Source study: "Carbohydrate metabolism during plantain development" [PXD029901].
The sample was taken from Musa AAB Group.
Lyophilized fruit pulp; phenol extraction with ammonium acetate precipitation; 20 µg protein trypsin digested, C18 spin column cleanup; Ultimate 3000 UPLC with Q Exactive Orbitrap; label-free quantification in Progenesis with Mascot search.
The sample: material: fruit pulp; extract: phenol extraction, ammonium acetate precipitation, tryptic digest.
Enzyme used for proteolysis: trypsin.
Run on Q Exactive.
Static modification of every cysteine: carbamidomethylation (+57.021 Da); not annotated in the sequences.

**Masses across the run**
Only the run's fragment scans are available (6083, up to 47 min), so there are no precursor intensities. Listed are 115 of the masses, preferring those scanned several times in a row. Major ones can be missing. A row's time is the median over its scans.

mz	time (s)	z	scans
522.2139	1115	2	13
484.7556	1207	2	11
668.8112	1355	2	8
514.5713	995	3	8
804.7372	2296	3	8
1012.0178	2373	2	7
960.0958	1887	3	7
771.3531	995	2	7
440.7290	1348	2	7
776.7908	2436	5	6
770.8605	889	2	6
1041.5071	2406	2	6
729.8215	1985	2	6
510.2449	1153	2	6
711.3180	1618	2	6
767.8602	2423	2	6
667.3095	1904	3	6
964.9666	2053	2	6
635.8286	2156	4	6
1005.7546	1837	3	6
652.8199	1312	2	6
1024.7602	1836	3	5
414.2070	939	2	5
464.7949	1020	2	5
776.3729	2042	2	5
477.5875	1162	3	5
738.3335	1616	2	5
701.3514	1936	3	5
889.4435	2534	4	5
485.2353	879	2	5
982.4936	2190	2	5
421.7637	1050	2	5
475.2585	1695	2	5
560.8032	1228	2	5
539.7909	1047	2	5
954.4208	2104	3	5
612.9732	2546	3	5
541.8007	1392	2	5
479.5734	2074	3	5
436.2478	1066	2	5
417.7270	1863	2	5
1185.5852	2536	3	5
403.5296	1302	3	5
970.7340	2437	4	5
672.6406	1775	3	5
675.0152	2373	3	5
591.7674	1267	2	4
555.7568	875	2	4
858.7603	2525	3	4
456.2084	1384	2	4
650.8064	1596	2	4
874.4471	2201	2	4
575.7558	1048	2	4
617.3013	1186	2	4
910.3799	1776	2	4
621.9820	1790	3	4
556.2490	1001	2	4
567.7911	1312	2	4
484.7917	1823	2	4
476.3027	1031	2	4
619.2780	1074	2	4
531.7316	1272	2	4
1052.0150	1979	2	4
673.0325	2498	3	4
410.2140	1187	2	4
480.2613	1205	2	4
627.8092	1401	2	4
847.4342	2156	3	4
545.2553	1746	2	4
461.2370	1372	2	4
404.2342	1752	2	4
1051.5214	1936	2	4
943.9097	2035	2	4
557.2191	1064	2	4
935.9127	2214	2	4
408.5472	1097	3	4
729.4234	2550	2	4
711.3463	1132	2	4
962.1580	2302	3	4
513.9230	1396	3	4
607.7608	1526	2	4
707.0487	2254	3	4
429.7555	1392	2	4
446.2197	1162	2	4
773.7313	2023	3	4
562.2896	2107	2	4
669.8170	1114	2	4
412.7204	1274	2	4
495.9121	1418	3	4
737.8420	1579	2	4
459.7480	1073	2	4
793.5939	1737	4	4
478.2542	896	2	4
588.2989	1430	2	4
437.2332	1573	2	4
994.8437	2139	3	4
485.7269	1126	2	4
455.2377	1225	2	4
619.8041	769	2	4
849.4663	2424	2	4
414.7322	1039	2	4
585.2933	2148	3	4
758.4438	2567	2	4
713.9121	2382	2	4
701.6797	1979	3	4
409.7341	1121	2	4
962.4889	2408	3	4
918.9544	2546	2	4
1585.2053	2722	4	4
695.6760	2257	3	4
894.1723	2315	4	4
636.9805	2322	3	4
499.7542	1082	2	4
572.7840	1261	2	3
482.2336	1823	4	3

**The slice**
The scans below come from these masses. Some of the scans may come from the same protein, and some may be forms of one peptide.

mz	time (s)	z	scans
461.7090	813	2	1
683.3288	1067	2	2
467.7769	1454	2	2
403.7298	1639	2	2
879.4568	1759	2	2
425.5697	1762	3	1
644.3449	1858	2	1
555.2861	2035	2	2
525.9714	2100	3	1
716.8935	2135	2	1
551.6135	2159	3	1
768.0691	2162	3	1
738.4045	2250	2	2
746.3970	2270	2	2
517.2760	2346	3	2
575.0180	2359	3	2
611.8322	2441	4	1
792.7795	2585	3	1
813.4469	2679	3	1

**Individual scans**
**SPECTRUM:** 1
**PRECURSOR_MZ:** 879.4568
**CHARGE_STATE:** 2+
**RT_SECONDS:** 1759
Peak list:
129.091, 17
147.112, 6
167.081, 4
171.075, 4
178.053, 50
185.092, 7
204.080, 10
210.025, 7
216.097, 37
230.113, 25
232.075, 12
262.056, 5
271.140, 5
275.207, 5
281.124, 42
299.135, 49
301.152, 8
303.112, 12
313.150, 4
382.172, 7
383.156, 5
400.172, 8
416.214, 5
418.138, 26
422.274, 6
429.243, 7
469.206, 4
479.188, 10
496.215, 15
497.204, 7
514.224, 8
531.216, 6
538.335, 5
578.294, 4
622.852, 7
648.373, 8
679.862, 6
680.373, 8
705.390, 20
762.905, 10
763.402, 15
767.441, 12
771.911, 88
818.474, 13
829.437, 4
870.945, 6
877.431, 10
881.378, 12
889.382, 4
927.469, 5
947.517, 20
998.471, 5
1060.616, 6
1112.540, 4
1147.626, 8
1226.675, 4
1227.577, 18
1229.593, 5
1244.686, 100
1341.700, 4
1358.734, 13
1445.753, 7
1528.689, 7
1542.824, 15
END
Matched peaks:
147.112,y1 +K
275.207,y2 +K
422.274,y3 +F
648.373,y5 +PE
705.390,y6 +G
818.474,y7 +L
947.517,y8 +E
1147.626,y10 +SI
1244.686,y11 +P
622.852,y11(2+)
1358.734,y12 +N
679.862,y12(2+)
1445.753,y13 +S
1542.824,y14 +P
771.911,y14(2+)
216.097,b2 +TN
313.150,b3 +P
514.224,b5 +SN
1226.675,y11-H2O
1341.700,y12-NH3
762.905,y14-H2O(2+)
763.402,y14-NH3(2+)
382.172,b4-H2O
383.156,b4-NH3
496.215,b5-H2O
497.204,b5-NH3
870.945,precursor-NH3(2+)
167.081,int. PS-H2O
185.092,int. PS
281.124,int. NPS-H2O
299.135,int. NPS
Plausible peptides:
- TNPSNPSIELGPEFKK (prob. 99%)
From: UTP--glucose-1-phosphate uridylyltransferase (GSMUA_243010.1, A0A8D6ZUD3, Musa acuminata)

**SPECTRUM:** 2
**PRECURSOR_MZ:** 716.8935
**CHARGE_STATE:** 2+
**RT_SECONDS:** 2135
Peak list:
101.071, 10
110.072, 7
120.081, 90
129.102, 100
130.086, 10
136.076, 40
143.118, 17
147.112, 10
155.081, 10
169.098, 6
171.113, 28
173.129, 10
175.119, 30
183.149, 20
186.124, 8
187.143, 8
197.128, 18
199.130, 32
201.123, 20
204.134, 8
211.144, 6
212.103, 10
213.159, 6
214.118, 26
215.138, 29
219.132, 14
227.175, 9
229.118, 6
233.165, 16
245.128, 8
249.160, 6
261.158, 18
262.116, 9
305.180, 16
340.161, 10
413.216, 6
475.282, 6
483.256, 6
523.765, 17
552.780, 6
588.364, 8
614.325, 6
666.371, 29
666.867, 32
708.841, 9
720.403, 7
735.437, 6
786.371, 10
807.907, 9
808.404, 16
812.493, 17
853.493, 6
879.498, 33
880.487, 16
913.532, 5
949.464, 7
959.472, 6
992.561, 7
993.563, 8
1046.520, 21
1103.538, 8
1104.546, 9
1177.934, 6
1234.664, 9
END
Matched peaks:
147.112,y1 +K
204.134,y2 +G
305.180,y3 +T
475.282,y5 +GL
588.364,y6 +L
879.498,y9 +GAY
992.561,y10 +I
1234.664,y14
666.371,y15(2+) +P
129.102,y1-H2O
130.086,y1-NH3
186.124,y2-H2O
171.113,a2
212.103,int. PGG
340.161,int. PGGGA
136.076,imm(Y)
666.867,y15(2+) 13C
993.563,y10 13C
Plausible peptides:
- TPGGGAIGAYLGLTGK (prob. 99%)
From: 3-hydroxyisobutyryl-CoA hydrolase (GSMUA_148690.1, A0A804JBT6, Musa acuminata)

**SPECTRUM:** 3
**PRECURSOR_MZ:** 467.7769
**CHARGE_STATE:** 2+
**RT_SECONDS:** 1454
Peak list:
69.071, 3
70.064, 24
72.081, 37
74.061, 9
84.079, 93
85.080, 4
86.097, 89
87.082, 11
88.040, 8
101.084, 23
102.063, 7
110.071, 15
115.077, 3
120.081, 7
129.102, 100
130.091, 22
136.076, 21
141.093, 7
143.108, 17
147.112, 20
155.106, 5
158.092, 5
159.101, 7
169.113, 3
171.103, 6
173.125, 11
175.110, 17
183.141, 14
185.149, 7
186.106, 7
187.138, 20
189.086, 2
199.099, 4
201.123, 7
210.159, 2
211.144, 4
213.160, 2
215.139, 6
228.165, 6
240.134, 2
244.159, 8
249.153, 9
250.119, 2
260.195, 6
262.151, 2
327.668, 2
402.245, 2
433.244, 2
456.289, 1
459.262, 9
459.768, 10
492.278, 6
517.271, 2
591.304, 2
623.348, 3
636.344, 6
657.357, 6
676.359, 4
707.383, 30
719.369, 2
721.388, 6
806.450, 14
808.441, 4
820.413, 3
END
Matched peaks:
262.151,y2 +SR
636.344,y5 +NFL
707.383,y6 +A
806.450,y7 +V
158.092,y1-NH3
210.159,b2-H2O
211.144,b2-NH3
459.262,precursor-NH3(2+)
72.081,imm(V)
86.097,imm(L/I)
120.081,imm(F)
459.768,precursor-NH3(2+) 13C
Plausible peptides:
- KVANFLSR (prob. 99%)
From: UTP--glucose-1-phosphate uridylyltransferase (GSMUA_243010.1, A0A8D6ZUD3, Musa acuminata)

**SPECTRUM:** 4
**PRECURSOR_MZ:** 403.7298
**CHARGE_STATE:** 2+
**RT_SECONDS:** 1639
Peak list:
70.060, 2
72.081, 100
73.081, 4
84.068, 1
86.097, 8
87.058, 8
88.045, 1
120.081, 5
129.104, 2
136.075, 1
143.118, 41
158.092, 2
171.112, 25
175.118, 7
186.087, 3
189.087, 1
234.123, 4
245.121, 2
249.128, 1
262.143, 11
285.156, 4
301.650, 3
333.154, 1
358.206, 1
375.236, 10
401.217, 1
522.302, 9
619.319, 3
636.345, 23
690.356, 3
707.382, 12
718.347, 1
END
Matched peaks:
175.118,y1 +R
375.236,y3 +LS
522.302,y4 +F
636.345,y5 +N
707.382,y6 +A
171.112,b2 +VA
285.156,b3 +N
158.092,y1-NH3
245.121,y2-NH3
358.206,y3-NH3
619.319,y5-NH3
690.356,y6-NH3
143.118,a2
186.087,int. AN
333.154,int. ANF
72.081,imm(V)
86.097,imm(L/I)
120.081,imm(F)
Plausible peptides:
- VANFLSR (prob. 99%)
From: UTP--glucose-1-phosphate uridylyltransferase (GSMUA_243010.1, A0A8D6ZUD3, Musa acuminata)

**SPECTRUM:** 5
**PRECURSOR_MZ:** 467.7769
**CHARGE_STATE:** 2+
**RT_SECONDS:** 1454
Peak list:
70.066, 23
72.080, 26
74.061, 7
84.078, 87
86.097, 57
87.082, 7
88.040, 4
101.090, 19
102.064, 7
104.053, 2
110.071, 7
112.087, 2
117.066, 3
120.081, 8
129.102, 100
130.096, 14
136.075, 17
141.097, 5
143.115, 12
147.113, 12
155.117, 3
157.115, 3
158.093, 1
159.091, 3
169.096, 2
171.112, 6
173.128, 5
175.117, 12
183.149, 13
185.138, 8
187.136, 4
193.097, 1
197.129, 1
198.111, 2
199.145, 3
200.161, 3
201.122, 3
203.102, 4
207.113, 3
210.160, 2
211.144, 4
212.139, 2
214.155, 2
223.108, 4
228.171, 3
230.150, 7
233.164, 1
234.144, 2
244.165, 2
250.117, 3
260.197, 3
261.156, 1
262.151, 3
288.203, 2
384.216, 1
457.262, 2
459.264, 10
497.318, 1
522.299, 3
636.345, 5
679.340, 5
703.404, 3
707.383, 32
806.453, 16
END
The same precursor as scan 3 and at about the same time. Recurring here: scan 3's y2, y5, y6 and y7.
Matched peaks:
175.117,y1 +R
262.151,y2 +S
522.299,y4 +FL
636.345,y5 +N
707.383,y6 +A
806.453,y7 +V
228.171,b2 +KV
158.093,y1-NH3
210.160,b2-H2O
211.144,b2-NH3
459.264,precursor-NH3(2+)
72.080,imm(V)
86.097,imm(L/I)
112.087,imm(R-NH3)
120.081,imm(F)
Plausible peptides:
- KVANFLSR (prob. 99%)
From: UTP--glucose-1-phosphate uridylyltransferase (GSMUA_243010.1, A0A8D6ZUD3, Musa acuminata)

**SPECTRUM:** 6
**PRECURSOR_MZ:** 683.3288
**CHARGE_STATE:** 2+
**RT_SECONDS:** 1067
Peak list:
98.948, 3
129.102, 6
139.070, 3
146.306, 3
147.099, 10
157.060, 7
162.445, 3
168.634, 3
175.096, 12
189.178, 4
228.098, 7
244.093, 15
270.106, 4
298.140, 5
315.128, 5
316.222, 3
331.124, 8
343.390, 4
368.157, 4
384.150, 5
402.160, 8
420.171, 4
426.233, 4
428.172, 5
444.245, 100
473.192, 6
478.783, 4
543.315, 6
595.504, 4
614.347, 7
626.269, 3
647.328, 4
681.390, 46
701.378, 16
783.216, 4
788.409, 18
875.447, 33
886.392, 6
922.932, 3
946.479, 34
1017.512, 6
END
Matched peaks:
444.245,y4
543.315,y5 +V
614.347,y6 +A
701.378,y7 +S
788.409,y8 +S
875.447,y9 +S
946.479,y10 +A
1017.512,y11 +A
420.171,b5
129.102,y1-H2O
426.233,y4-H2O
157.060,b2-H2O
244.093,b3-H2O
331.124,b4-H2O
402.160,b5-H2O
473.192,b6-H2O
298.140,int. PAE
Plausible peptides:
- SSSSAASSSAVPAEK (prob. 99%)
From: Glucose-6-phosphate isomerase (GSMUA_327400.1, A0A8D7AS04, Musa acuminata)

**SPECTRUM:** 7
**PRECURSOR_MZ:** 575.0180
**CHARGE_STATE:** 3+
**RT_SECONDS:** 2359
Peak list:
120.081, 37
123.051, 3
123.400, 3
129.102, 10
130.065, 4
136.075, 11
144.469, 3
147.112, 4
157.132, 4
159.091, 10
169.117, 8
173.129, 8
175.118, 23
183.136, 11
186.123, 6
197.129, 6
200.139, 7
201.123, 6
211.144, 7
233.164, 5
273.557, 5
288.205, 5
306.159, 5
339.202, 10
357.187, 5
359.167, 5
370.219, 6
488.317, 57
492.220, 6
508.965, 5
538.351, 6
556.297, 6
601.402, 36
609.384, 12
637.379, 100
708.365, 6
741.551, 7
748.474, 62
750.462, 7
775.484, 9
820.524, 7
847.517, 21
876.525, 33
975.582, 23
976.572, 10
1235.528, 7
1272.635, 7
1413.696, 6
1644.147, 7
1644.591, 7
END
Matched peaks:
175.118,y1 +R
288.205,y2 +L
488.317,y4 +SI
601.402,y5 +L
748.474,y6 +F
876.525,y7 +Q
370.219,b3 +NVR
637.379,b6 +PVA
847.517,b8 +PL
975.582,b9 +Q
186.123,a2
609.384,a6
173.129,int. LS-CO
197.129,int. PV
201.123,int. LS
211.144,int. PL
339.202,int. PLQ
120.081,imm(F)
Plausible peptides:
- NVRPVAPLQFLSILR (prob. 99%)
From: Ubiquitin carboxyl-terminal hydrolase (GSMUA_28730.1, A0A804JZU5, Musa acuminata)

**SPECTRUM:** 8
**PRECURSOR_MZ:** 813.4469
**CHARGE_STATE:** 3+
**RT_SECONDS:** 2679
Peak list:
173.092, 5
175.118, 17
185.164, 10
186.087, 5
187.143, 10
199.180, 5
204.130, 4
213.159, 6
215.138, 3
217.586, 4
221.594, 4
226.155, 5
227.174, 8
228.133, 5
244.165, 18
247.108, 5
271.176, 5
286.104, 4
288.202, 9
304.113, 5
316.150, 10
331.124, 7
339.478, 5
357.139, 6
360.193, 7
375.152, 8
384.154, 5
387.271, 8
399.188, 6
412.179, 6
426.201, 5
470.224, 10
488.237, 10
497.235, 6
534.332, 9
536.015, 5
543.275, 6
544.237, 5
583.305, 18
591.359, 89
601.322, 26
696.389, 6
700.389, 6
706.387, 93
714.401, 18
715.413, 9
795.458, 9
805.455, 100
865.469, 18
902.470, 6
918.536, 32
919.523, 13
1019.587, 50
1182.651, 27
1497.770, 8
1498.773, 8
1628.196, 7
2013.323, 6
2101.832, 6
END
Matched peaks:
175.118,y1 +R
288.202,y2 +I
387.271,y3 +V
591.359,y5 +GF
706.387,y6 +D
805.455,y7 +V
918.536,y8 +L
1019.587,y9 +T
1182.651,y10 +Y
173.092,b2 +AT
375.152,b4 +SD
488.237,b5 +L
601.322,b6 +L
714.401,b7 +L
271.176,y2-NH3
357.139,b4-H2O
470.224,b5-H2O
583.305,b6-H2O
696.389,b7-H2O
795.458,b8-H2O
185.164,int. LV-CO
187.143,int. TL-CO
199.180,int. LL-CO
213.159,int. LV
215.138,int. TL
227.174,int. LL
228.133,int. VQ
286.104,int. TSD-H2O
304.113,int. TSD
316.150,int. SDL
331.124,int. QSD
Plausible peptides:
- ATSDLLLVQSDLYTLVDGFVIR (prob. 99%)
From: UTP--glucose-1-phosphate uridylyltransferase (GSMUA_243010.1, A0A8D6ZUD3, Musa acuminata)

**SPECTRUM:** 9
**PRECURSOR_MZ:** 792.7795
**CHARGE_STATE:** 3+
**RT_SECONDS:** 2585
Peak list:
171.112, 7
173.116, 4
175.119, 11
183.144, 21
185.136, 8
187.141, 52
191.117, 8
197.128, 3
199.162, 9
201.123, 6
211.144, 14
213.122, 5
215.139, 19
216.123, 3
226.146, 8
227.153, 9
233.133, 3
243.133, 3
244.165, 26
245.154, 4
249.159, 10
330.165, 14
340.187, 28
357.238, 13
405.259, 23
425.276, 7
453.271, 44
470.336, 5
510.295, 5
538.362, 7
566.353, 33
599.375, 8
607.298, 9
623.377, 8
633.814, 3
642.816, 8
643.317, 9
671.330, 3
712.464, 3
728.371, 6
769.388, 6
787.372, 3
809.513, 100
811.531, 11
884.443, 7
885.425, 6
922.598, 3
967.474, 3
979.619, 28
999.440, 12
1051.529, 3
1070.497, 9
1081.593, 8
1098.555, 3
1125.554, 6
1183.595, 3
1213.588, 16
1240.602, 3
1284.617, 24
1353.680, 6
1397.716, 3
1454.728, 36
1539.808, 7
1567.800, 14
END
Matched peaks:
244.165,y2 +PK
470.336,y4 +IL
599.375,y5 +E
712.464,y6 +I
809.513,y7 +P
405.259,y7(2+)
922.598,y8 +I
979.619,y9 +G
1081.593,y19(2+)
215.139,b2 +TL
330.165,b3 +D
787.372,b6 +WDR
1098.555,b9 +PTL
1213.588,b10 +D
607.298,b10(2+)
1284.617,b11 +A
642.816,b11(2+)
1397.716,b12 +L
1454.728,b13 +G
1567.800,b14 +I
227.153,y4-NH3(2+)
197.128,b2-H2O
967.474,b8-H2O
633.814,b11-H2O(2+)
187.141,a2
1539.808,a14
171.112,int. LG
211.144,int. IP
243.133,int. IE
340.187,int. PIE
453.271,int. IPIE
566.353,int. PIEIL
643.317,b11(2+) 13C
Plausible peptides:
- TLDWDRPTLDALGIPIEILPK (prob. 99%)
From: glycerol kinase (GSMUA_183200.1, A0A804JPM6, Musa acuminata)

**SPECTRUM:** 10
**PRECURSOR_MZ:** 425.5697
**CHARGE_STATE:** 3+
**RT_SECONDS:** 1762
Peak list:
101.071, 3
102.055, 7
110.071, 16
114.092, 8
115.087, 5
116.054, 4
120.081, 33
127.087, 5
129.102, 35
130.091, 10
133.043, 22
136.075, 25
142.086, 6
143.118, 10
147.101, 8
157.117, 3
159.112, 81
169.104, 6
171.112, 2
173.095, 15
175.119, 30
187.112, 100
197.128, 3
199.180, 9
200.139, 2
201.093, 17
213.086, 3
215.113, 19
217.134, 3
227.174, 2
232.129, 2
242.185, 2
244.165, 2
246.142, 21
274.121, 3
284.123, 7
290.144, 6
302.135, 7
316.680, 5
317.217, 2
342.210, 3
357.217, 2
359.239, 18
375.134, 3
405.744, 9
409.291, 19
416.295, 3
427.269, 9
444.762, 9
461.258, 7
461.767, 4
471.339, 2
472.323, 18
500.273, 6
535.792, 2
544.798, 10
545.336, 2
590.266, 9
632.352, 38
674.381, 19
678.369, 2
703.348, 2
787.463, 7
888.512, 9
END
Matched peaks:
175.119,y1 +R
416.295,y3 +LK
545.336,y4 +E
674.381,y5 +E
787.463,y6 +I
888.512,y7 +T
444.762,y7(2+)
544.798,y9(2+) +AE
200.139,y3-NH3(2+)
500.273,y8-H2O(2+)
535.792,y9-H2O(2+)
159.112,a2
284.123,int. AET-H2O
302.135,int. AET
102.055,imm(E)
Plausible peptides:
- SVAETIEELKR (prob. 99%)
From: 3-hydroxyisobutyryl-CoA hydrolase (GSMUA_148690.1, A0A804JBT6, Musa acuminata)

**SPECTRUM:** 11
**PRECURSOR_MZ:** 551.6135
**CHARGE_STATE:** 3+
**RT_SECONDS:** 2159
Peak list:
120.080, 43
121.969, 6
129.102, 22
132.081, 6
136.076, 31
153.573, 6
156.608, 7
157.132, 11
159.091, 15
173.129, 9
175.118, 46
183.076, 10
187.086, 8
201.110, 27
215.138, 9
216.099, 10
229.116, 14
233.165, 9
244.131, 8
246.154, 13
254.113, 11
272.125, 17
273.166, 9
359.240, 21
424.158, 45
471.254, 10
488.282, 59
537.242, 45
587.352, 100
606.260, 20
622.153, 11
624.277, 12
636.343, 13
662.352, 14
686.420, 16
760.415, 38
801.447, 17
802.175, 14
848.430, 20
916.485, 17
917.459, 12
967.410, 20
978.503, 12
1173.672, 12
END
Matched peaks:
175.118,y1 +R
246.154,y2 +A
359.240,y3 +I
488.282,y4 +E
587.352,y5 +V
686.420,y6 +V
801.447,y7 +D
424.158,b4
537.242,b5 +I
624.277,b6 +S
967.410,b9 +LDD
471.254,y4-NH3
606.260,b6-H2O
229.116,int. LD
Plausible peptides:
- HN[+0.9840]GNISLDDVVEIAR (prob. 85%)
- HNGN[+0.9840]ISLDDVVEIAR (prob. 10%)
Same sequence; the site is what is uncertain.
From: (wild Malaysian banana) hypothetical protein (GSMUA_114790.1, A0A804IMW5, Musa acuminata)

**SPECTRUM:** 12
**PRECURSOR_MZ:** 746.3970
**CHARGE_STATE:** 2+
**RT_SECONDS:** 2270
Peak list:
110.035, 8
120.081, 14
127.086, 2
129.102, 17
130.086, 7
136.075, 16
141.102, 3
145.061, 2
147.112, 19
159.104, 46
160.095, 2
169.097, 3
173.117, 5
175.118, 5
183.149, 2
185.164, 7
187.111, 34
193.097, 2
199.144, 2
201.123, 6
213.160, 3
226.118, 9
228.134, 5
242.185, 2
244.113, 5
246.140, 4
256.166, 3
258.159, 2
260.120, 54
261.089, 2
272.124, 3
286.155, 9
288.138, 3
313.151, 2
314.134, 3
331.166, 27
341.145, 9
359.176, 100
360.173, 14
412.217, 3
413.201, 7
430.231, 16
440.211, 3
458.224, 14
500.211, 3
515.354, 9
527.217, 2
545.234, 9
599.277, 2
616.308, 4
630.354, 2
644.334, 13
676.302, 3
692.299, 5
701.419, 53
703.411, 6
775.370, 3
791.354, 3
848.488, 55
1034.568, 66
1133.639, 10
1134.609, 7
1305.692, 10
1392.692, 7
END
Matched peaks:
147.112,y1 +K
515.354,y5
701.419,y7 +GE
848.488,y8 +F
1034.568,y9 +W
1133.639,y10 +V
1305.692,y12 +GD
187.111,b2 +VS
458.224,b5 +GDV
129.102,y1-H2O
130.086,y1-NH3
242.185,y2-H2O
644.334,y12-H2O(2+)
169.097,b2-H2O
226.118,b3-H2O
341.145,b4-H2O
440.211,b5-H2O
430.231,a5
145.061,int. SG
185.164,int. VL-CO
199.144,int. VV
213.160,int. VL
256.166,int. GVV
258.159,int. VW-CO
272.124,int. GDV
286.155,int. VW
120.081,imm(F)
Plausible peptides:
- VSGDVWFGEGVVLK (prob. 99%)
From: UTP--glucose-1-phosphate uridylyltransferase (GSMUA_243010.1, A0A8D6ZUD3, Musa acuminata)

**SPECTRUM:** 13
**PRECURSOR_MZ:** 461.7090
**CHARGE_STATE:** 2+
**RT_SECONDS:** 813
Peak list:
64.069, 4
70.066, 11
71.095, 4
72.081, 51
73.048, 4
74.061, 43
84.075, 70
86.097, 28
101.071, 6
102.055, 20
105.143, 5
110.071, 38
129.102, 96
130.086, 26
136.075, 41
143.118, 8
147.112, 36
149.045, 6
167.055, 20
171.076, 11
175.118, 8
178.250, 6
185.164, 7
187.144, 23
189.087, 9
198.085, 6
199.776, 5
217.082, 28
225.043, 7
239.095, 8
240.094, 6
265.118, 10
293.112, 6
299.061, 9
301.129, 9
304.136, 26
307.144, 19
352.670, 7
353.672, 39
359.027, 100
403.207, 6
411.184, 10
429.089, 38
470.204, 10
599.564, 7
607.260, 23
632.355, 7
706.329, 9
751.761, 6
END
Matched peaks: none made
Plausible peptides: unidentified

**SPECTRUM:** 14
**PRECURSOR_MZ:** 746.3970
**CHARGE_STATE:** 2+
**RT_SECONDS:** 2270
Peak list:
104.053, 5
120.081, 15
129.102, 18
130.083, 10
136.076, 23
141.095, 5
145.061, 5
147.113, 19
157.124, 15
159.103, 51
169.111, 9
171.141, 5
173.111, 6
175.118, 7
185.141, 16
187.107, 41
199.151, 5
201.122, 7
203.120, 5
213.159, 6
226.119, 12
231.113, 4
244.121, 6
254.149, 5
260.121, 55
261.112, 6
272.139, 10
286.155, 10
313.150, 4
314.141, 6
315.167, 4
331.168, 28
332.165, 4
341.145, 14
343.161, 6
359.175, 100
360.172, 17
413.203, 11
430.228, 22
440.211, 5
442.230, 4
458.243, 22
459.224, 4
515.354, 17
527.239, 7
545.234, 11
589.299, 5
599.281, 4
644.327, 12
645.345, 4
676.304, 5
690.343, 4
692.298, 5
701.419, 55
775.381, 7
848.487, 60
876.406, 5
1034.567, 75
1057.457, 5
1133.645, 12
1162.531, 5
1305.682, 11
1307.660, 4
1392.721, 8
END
The same precursor as scan 12 and at about the same time. Shared peaks include that scan's b2, y1, y5, y7, y8, y9, y10 and y12.
Matched peaks:
147.113,y1 +K
515.354,y5
701.419,y7 +GE
848.487,y8 +F
1034.567,y9 +W
1133.645,y10 +V
1305.682,y12 +GD
1392.721,y13 +S
187.107,b2 +VS
129.102,y1-H2O
226.119,b3-H2O
341.145,b4-H2O
440.211,b5-H2O
343.161,int. GEGV
120.081,imm(F)
Plausible peptides:
- VSGDVWFGEGVVLK (prob. 99%)
From: UTP--glucose-1-phosphate uridylyltransferase (GSMUA_243010.1, A0A8D6ZUD3, Musa acuminata)

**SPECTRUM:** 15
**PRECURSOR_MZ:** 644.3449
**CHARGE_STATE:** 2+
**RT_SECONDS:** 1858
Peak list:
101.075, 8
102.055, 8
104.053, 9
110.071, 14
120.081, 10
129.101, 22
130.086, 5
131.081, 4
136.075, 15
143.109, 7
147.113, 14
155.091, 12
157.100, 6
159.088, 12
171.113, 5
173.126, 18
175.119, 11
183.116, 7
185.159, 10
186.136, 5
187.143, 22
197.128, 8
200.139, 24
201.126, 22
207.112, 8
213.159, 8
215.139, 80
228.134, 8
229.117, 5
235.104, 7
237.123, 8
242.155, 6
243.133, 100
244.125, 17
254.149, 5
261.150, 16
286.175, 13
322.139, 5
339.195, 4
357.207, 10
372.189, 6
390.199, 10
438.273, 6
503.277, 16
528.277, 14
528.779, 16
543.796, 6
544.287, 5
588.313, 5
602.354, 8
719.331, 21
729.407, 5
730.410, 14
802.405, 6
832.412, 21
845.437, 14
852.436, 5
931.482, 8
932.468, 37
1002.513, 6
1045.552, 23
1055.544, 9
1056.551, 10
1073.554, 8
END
Matched peaks:
147.113,y1 +K
390.199,y3 +EN
503.277,y4 +L
602.354,y5 +V
730.410,y7 +GA
845.437,y8 +D
932.468,y9 +S
1045.552,y10 +I
243.133,b2 +LE
129.101,y1-H2O
130.086,y1-NH3
372.189,y3-H2O
215.139,a2
171.113,int. AV
213.159,int. VL
228.134,int. GAV
102.055,imm(E)
Plausible peptides:
- LEISDGAVLENK (prob. 99%)
From: UTP--glucose-1-phosphate uridylyltransferase (GSMUA_243010.1, A0A8D6ZUD3, Musa acuminata)

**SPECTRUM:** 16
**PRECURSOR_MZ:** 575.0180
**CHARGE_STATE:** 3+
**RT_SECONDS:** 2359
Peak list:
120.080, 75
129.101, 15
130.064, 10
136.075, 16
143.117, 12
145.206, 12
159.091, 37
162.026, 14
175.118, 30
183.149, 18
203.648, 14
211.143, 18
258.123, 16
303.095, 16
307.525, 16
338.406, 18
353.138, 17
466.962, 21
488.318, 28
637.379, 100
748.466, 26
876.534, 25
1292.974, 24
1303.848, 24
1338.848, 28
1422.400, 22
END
The same precursor as scan 7 and at about the same time. Recurring here: scan 7's b6, y1, y4, y6 and y7.
Matched peaks:
175.118,y1 +R
488.318,y4 +SIL
748.466,y6 +FL
876.534,y7 +Q
637.379,b6
183.149,int. PL-CO
211.143,int. PL
120.080,imm(F)
Plausible peptides:
- NVRPVAPLQFLSILR (prob. 90%)
From: Ubiquitin carboxyl-terminal hydrolase (GSMUA_28730.1, A0A804JZU5, Musa acuminata)

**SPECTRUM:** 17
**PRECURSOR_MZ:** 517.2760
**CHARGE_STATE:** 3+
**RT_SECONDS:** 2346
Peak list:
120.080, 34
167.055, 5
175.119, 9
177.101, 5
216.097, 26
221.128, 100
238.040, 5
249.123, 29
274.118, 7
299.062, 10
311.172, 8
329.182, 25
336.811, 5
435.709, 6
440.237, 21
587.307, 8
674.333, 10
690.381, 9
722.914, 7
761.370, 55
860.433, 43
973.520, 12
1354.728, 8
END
Matched peaks:
175.119,y1 +R
440.237,y4 +GAH
587.307,y5 +F
674.333,y6 +S
761.370,y7 +S
860.433,y8 +V
973.520,y9 +I
249.123,b2 +TF
690.381,b6
221.128,a2
216.097,int. SQ
311.172,int. LSQ-H2O
329.182,int. LSQ
120.080,imm(F)
Plausible peptides:
- TFLSQIVSSFGAHR (prob. 99%)
From: 3-hydroxyisobutyryl-CoA hydrolase (GSMUA_148690.1, A0A804JBT6, Musa acuminata)

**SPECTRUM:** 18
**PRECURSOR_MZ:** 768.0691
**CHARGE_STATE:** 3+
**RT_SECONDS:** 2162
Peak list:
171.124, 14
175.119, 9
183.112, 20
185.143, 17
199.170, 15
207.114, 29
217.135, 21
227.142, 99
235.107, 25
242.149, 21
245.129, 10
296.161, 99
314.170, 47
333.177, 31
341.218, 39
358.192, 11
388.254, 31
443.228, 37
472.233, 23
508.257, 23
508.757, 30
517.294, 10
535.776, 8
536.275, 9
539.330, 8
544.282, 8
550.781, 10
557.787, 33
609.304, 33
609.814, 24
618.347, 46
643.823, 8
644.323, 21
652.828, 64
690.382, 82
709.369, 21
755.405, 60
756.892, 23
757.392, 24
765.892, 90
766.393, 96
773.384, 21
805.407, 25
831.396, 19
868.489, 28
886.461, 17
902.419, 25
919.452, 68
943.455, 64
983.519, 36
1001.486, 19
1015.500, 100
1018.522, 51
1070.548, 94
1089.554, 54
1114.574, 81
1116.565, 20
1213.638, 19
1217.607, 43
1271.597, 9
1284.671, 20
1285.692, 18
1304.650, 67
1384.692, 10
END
Matched peaks:
333.177,y3 +DAK
690.382,y6 +PFI
805.407,y7 +D
919.452,y8 +N
1018.522,y9 +V
1089.554,y10 +A
773.384,b7
886.461,b8 +I
1015.500,b9 +E
508.257,b9(2+)
1114.574,b10 +V
557.787,b10(2+)
1213.638,b11 +V
1284.671,b12 +A
902.419,y8-NH3
1001.486,y9-NH3
536.275,y10-H2O(2+)
756.892,y14-NH3(2+)
757.392,y14-NH3(2+) 13C
Plausible peptides:
- IATTRDDIEVVAVNDPFIDAK (prob. 99%)
From: Glyceraldehyde-3-phosphate dehydrogenase (GSMUA_252500.1, A0A8D7F1X6, Musa acuminata)

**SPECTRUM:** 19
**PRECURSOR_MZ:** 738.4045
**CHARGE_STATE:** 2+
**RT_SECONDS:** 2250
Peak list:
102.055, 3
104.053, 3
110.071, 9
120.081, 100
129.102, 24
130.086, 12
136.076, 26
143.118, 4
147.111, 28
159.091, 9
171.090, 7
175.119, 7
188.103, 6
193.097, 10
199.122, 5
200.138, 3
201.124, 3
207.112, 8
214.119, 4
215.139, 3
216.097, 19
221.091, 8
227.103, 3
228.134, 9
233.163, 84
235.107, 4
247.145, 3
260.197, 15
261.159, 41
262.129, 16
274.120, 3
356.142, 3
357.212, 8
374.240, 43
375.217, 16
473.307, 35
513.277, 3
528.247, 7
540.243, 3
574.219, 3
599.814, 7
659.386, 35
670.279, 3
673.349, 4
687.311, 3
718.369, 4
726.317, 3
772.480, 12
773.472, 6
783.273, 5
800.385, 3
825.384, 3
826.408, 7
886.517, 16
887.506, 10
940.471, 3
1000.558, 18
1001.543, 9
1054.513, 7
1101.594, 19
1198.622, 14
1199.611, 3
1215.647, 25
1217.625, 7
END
Matched peaks:
147.111,y1 +K
260.197,y2 +L
374.240,y3 +N
473.307,y4 +V
659.386,y5 +W
886.517,y7 +NL
1000.558,y8 +N
1101.594,y9 +T
1215.647,y10 +N
261.159,b2 +IF
129.102,y1-H2O
130.086,y1-NH3
357.212,y3-NH3
599.814,y10-NH3(2+)
673.349,y11-NH3(2+)
687.311,b6-NH3
800.385,b7-NH3
233.163,a2
188.103,int. NT-CO
200.138,int. NL-CO
214.119,int. VN
216.097,int. NT
228.134,int. NL
120.081,imm(F)
159.091,imm(W)
Plausible peptides:
- IFNTNNLWVNLK (prob. 99%)
From: UTP--glucose-1-phosphate uridylyltransferase (GSMUA_243010.1, A0A8D6ZUD3, Musa acuminata)

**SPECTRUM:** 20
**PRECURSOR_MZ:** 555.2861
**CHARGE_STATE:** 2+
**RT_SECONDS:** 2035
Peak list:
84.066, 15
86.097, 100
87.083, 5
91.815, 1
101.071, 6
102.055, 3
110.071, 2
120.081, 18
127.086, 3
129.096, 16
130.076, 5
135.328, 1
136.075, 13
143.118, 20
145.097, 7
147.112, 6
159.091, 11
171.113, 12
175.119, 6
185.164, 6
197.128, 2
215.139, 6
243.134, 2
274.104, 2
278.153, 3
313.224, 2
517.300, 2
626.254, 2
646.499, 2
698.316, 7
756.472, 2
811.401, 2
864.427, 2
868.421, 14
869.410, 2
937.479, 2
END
Matched peaks:
147.112,y1 +K
278.153,y2 +M
698.316,y6
811.401,y7 +L
868.421,y8 +G
101.071,a2
143.118,int. GI-CO
171.113,int. GI
274.104,int. SDA
86.097,imm(L/I)
120.081,imm(F)
Plausible peptides:
- AGIGLSDAFMK (prob. 85%)
From: Glyceraldehyde-3-phosphate dehydrogenase (GSMUA_252500.1, A0A8D7F1X6, Musa acuminata)

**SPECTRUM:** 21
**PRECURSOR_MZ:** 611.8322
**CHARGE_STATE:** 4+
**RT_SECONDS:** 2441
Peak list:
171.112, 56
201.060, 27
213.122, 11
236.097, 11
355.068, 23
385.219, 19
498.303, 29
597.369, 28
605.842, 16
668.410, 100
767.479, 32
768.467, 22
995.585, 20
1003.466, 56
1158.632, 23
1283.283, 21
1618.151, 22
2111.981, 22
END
Matched peaks:
385.219,y3 +THK
498.303,y4 +L
597.369,y5 +V
668.410,y6 +A
767.479,y7 +V
995.585,y9 +DL
1158.632,y10 +Y
171.112,b2 +AV
Plausible peptides:
- AVSSEDKGQLTGIYDLVAVLTHK (prob. 90%)
From: Ubiquitin carboxyl-terminal hydrolase (GSMUA_28730.1, A0A804JZU5, Musa acuminata)

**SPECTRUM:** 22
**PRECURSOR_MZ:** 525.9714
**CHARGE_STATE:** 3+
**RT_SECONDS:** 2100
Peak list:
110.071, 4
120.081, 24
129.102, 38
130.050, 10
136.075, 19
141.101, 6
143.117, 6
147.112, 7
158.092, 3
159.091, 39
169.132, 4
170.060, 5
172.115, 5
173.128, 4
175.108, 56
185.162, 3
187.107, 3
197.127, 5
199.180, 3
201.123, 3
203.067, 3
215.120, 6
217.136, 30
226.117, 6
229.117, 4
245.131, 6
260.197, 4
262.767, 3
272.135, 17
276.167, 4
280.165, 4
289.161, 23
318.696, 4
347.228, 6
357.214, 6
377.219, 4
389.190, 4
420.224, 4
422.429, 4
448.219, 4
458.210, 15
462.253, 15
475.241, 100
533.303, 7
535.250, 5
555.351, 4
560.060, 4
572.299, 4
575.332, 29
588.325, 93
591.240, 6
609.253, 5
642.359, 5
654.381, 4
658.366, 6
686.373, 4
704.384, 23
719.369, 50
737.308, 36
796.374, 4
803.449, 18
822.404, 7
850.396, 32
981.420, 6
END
Matched peaks:
147.112,y1 +K
260.197,y2 +L
347.228,y3 +S
462.253,y4 +D
575.332,y5 +L
704.384,y6 +E
803.449,y7 +V
276.167,b2 +FK
129.102,y1-H2O
686.373,y6-H2O
642.359,b6-H2O
120.081,imm(F)
Plausible peptides:
- FKSIPSIVELDSLK (prob. 99%)
From: UTP--glucose-1-phosphate uridylyltransferase (GSMUA_243010.1, A0A8D6ZUD3, Musa acuminata)

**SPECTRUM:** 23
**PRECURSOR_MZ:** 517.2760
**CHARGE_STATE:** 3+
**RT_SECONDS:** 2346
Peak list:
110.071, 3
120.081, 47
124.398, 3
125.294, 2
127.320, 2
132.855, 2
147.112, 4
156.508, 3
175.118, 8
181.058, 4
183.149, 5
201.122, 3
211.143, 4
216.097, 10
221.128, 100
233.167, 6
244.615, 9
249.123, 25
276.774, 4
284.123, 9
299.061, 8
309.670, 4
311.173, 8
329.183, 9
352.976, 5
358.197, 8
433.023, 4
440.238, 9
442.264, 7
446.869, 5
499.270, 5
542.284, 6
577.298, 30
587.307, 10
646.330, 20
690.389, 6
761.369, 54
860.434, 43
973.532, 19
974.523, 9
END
Same precursor as scan 17 and at about the same time. Shared peaks include scan 17's b2, b6, y1, y4, y5, y7, y8 and y9.
Matched peaks:
175.118,y1 +R
440.238,y4 +GAH
587.307,y5 +F
761.369,y7 +SS
860.434,y8 +V
973.532,y9 +I
249.123,b2 +TF
577.298,b5 +LSQ
690.389,b6 +I
542.284,y10-H2O(2+)
221.128,a2
201.122,int. LS
216.097,int. SQ
311.173,int. LSQ-H2O
329.183,int. LSQ
442.264,int. LSQI
110.071,imm(H)
120.081,imm(F)
Plausible peptides:
- TFLSQIVSSFGAHR (prob. 99%)
From: 3-hydroxyisobutyryl-CoA hydrolase (GSMUA_148690.1, A0A804JBT6, Musa acuminata)

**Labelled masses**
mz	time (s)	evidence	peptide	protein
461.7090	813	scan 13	unknown	-
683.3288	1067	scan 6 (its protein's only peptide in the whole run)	SSSSAASSSAVPAEK	Glucose-6-phosphate isomerase (A0A8D7AS04) (rests on one peptide)
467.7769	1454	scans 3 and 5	KVANFLSR	UTP--glucose-1-phosphate uridylyltransferase (A0A8D6ZUD3)
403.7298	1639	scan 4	VANFLSR	UTP--glucose-1-phosphate uridylyltransferase (A0A8D6ZUD3)
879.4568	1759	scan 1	TNPSNPSIELGPEFKK	UTP--glucose-1-phosphate uridylyltransferase (A0A8D6ZUD3)
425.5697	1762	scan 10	SVAETIEELKR	3-hydroxyisobutyryl-CoA hydrolase (A0A804JBT6)
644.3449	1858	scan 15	LEISDGAVLENK	UTP--glucose-1-phosphate uridylyltransferase (A0A8D6ZUD3)
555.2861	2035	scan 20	AGIGLSDAFMK	Glyceraldehyde-3-phosphate dehydrogenase (A0A8D7F1X6)
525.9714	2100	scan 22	FKSIPSIVELDSLK	UTP--glucose-1-phosphate uridylyltransferase (A0A8D6ZUD3)
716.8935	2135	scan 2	TPGGGAIGAYLGLTGK	3-hydroxyisobutyryl-CoA hydrolase (A0A804JBT6)
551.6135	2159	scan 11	HN[+0.9840]GNISLDDVVEIAR (site uncertain)	(wild Malaysian banana) hypothetical protein (A0A804IMW5)
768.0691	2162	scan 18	IATTRDDIEVVAVNDPFIDAK	Glyceraldehyde-3-phosphate dehydrogenase (A0A8D7F1X6)
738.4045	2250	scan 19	IFNTNNLWVNLK	UTP--glucose-1-phosphate uridylyltransferase (A0A8D6ZUD3)
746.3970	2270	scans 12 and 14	VSGDVWFGEGVVLK	UTP--glucose-1-phosphate uridylyltransferase (A0A8D6ZUD3)
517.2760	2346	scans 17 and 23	TFLSQIVSSFGAHR	3-hydroxyisobutyryl-CoA hydrolase (A0A804JBT6)
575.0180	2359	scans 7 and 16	NVRPVAPLQFLSILR	Ubiquitin carboxyl-terminal hydrolase (A0A804JZU5)
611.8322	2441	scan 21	AVSSEDKGQLTGIYDLVAVLTHK	Ubiquitin carboxyl-terminal hydrolase (A0A804JZU5)
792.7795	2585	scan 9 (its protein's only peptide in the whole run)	TLDWDRPTLDALGIPIEILPK	glycerol kinase (A0A804JPM6) (rests on one peptide)
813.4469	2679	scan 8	ATSDLLLVQSDLYTLVDGFVIR	UTP--glucose-1-phosphate uridylyltransferase (A0A8D6ZUD3)

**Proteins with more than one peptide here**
- Scans 1, 3, 4, 5, 8, 12, 14, 15, 19 and 22: 8 peptides of UTP--glucose-1-phosphate uridylyltransferase (GSMUA_243010.1, A0A8D6ZUD3, Musa acuminata). These scans cover residues 314-325, 384-405, 410-460 and 473-484 of its 492 residues.
- Scans 2, 10, 17 and 23: 3 peptides of 3-hydroxyisobutyryl-CoA hydrolase (GSMUA_148690.1, A0A804JBT6, Musa acuminata). These scans cover residues 161-176 and 237-261 of its 377 residues.
- Scans 7, 16 and 21: 2 peptides of Ubiquitin carboxyl-terminal hydrolase (GSMUA_28730.1, A0A804JZU5, Musa acuminata). These scans cover residues 165-179 and 398-420 of its 478 residues.
- Scans 18 and 20: 2 peptides of Glyceraldehyde-3-phosphate dehydrogenase (GSMUA_252500.1, A0A8D7F1X6, Musa acuminata). These scans cover residues 105-125 and 407-417 of its 446 residues.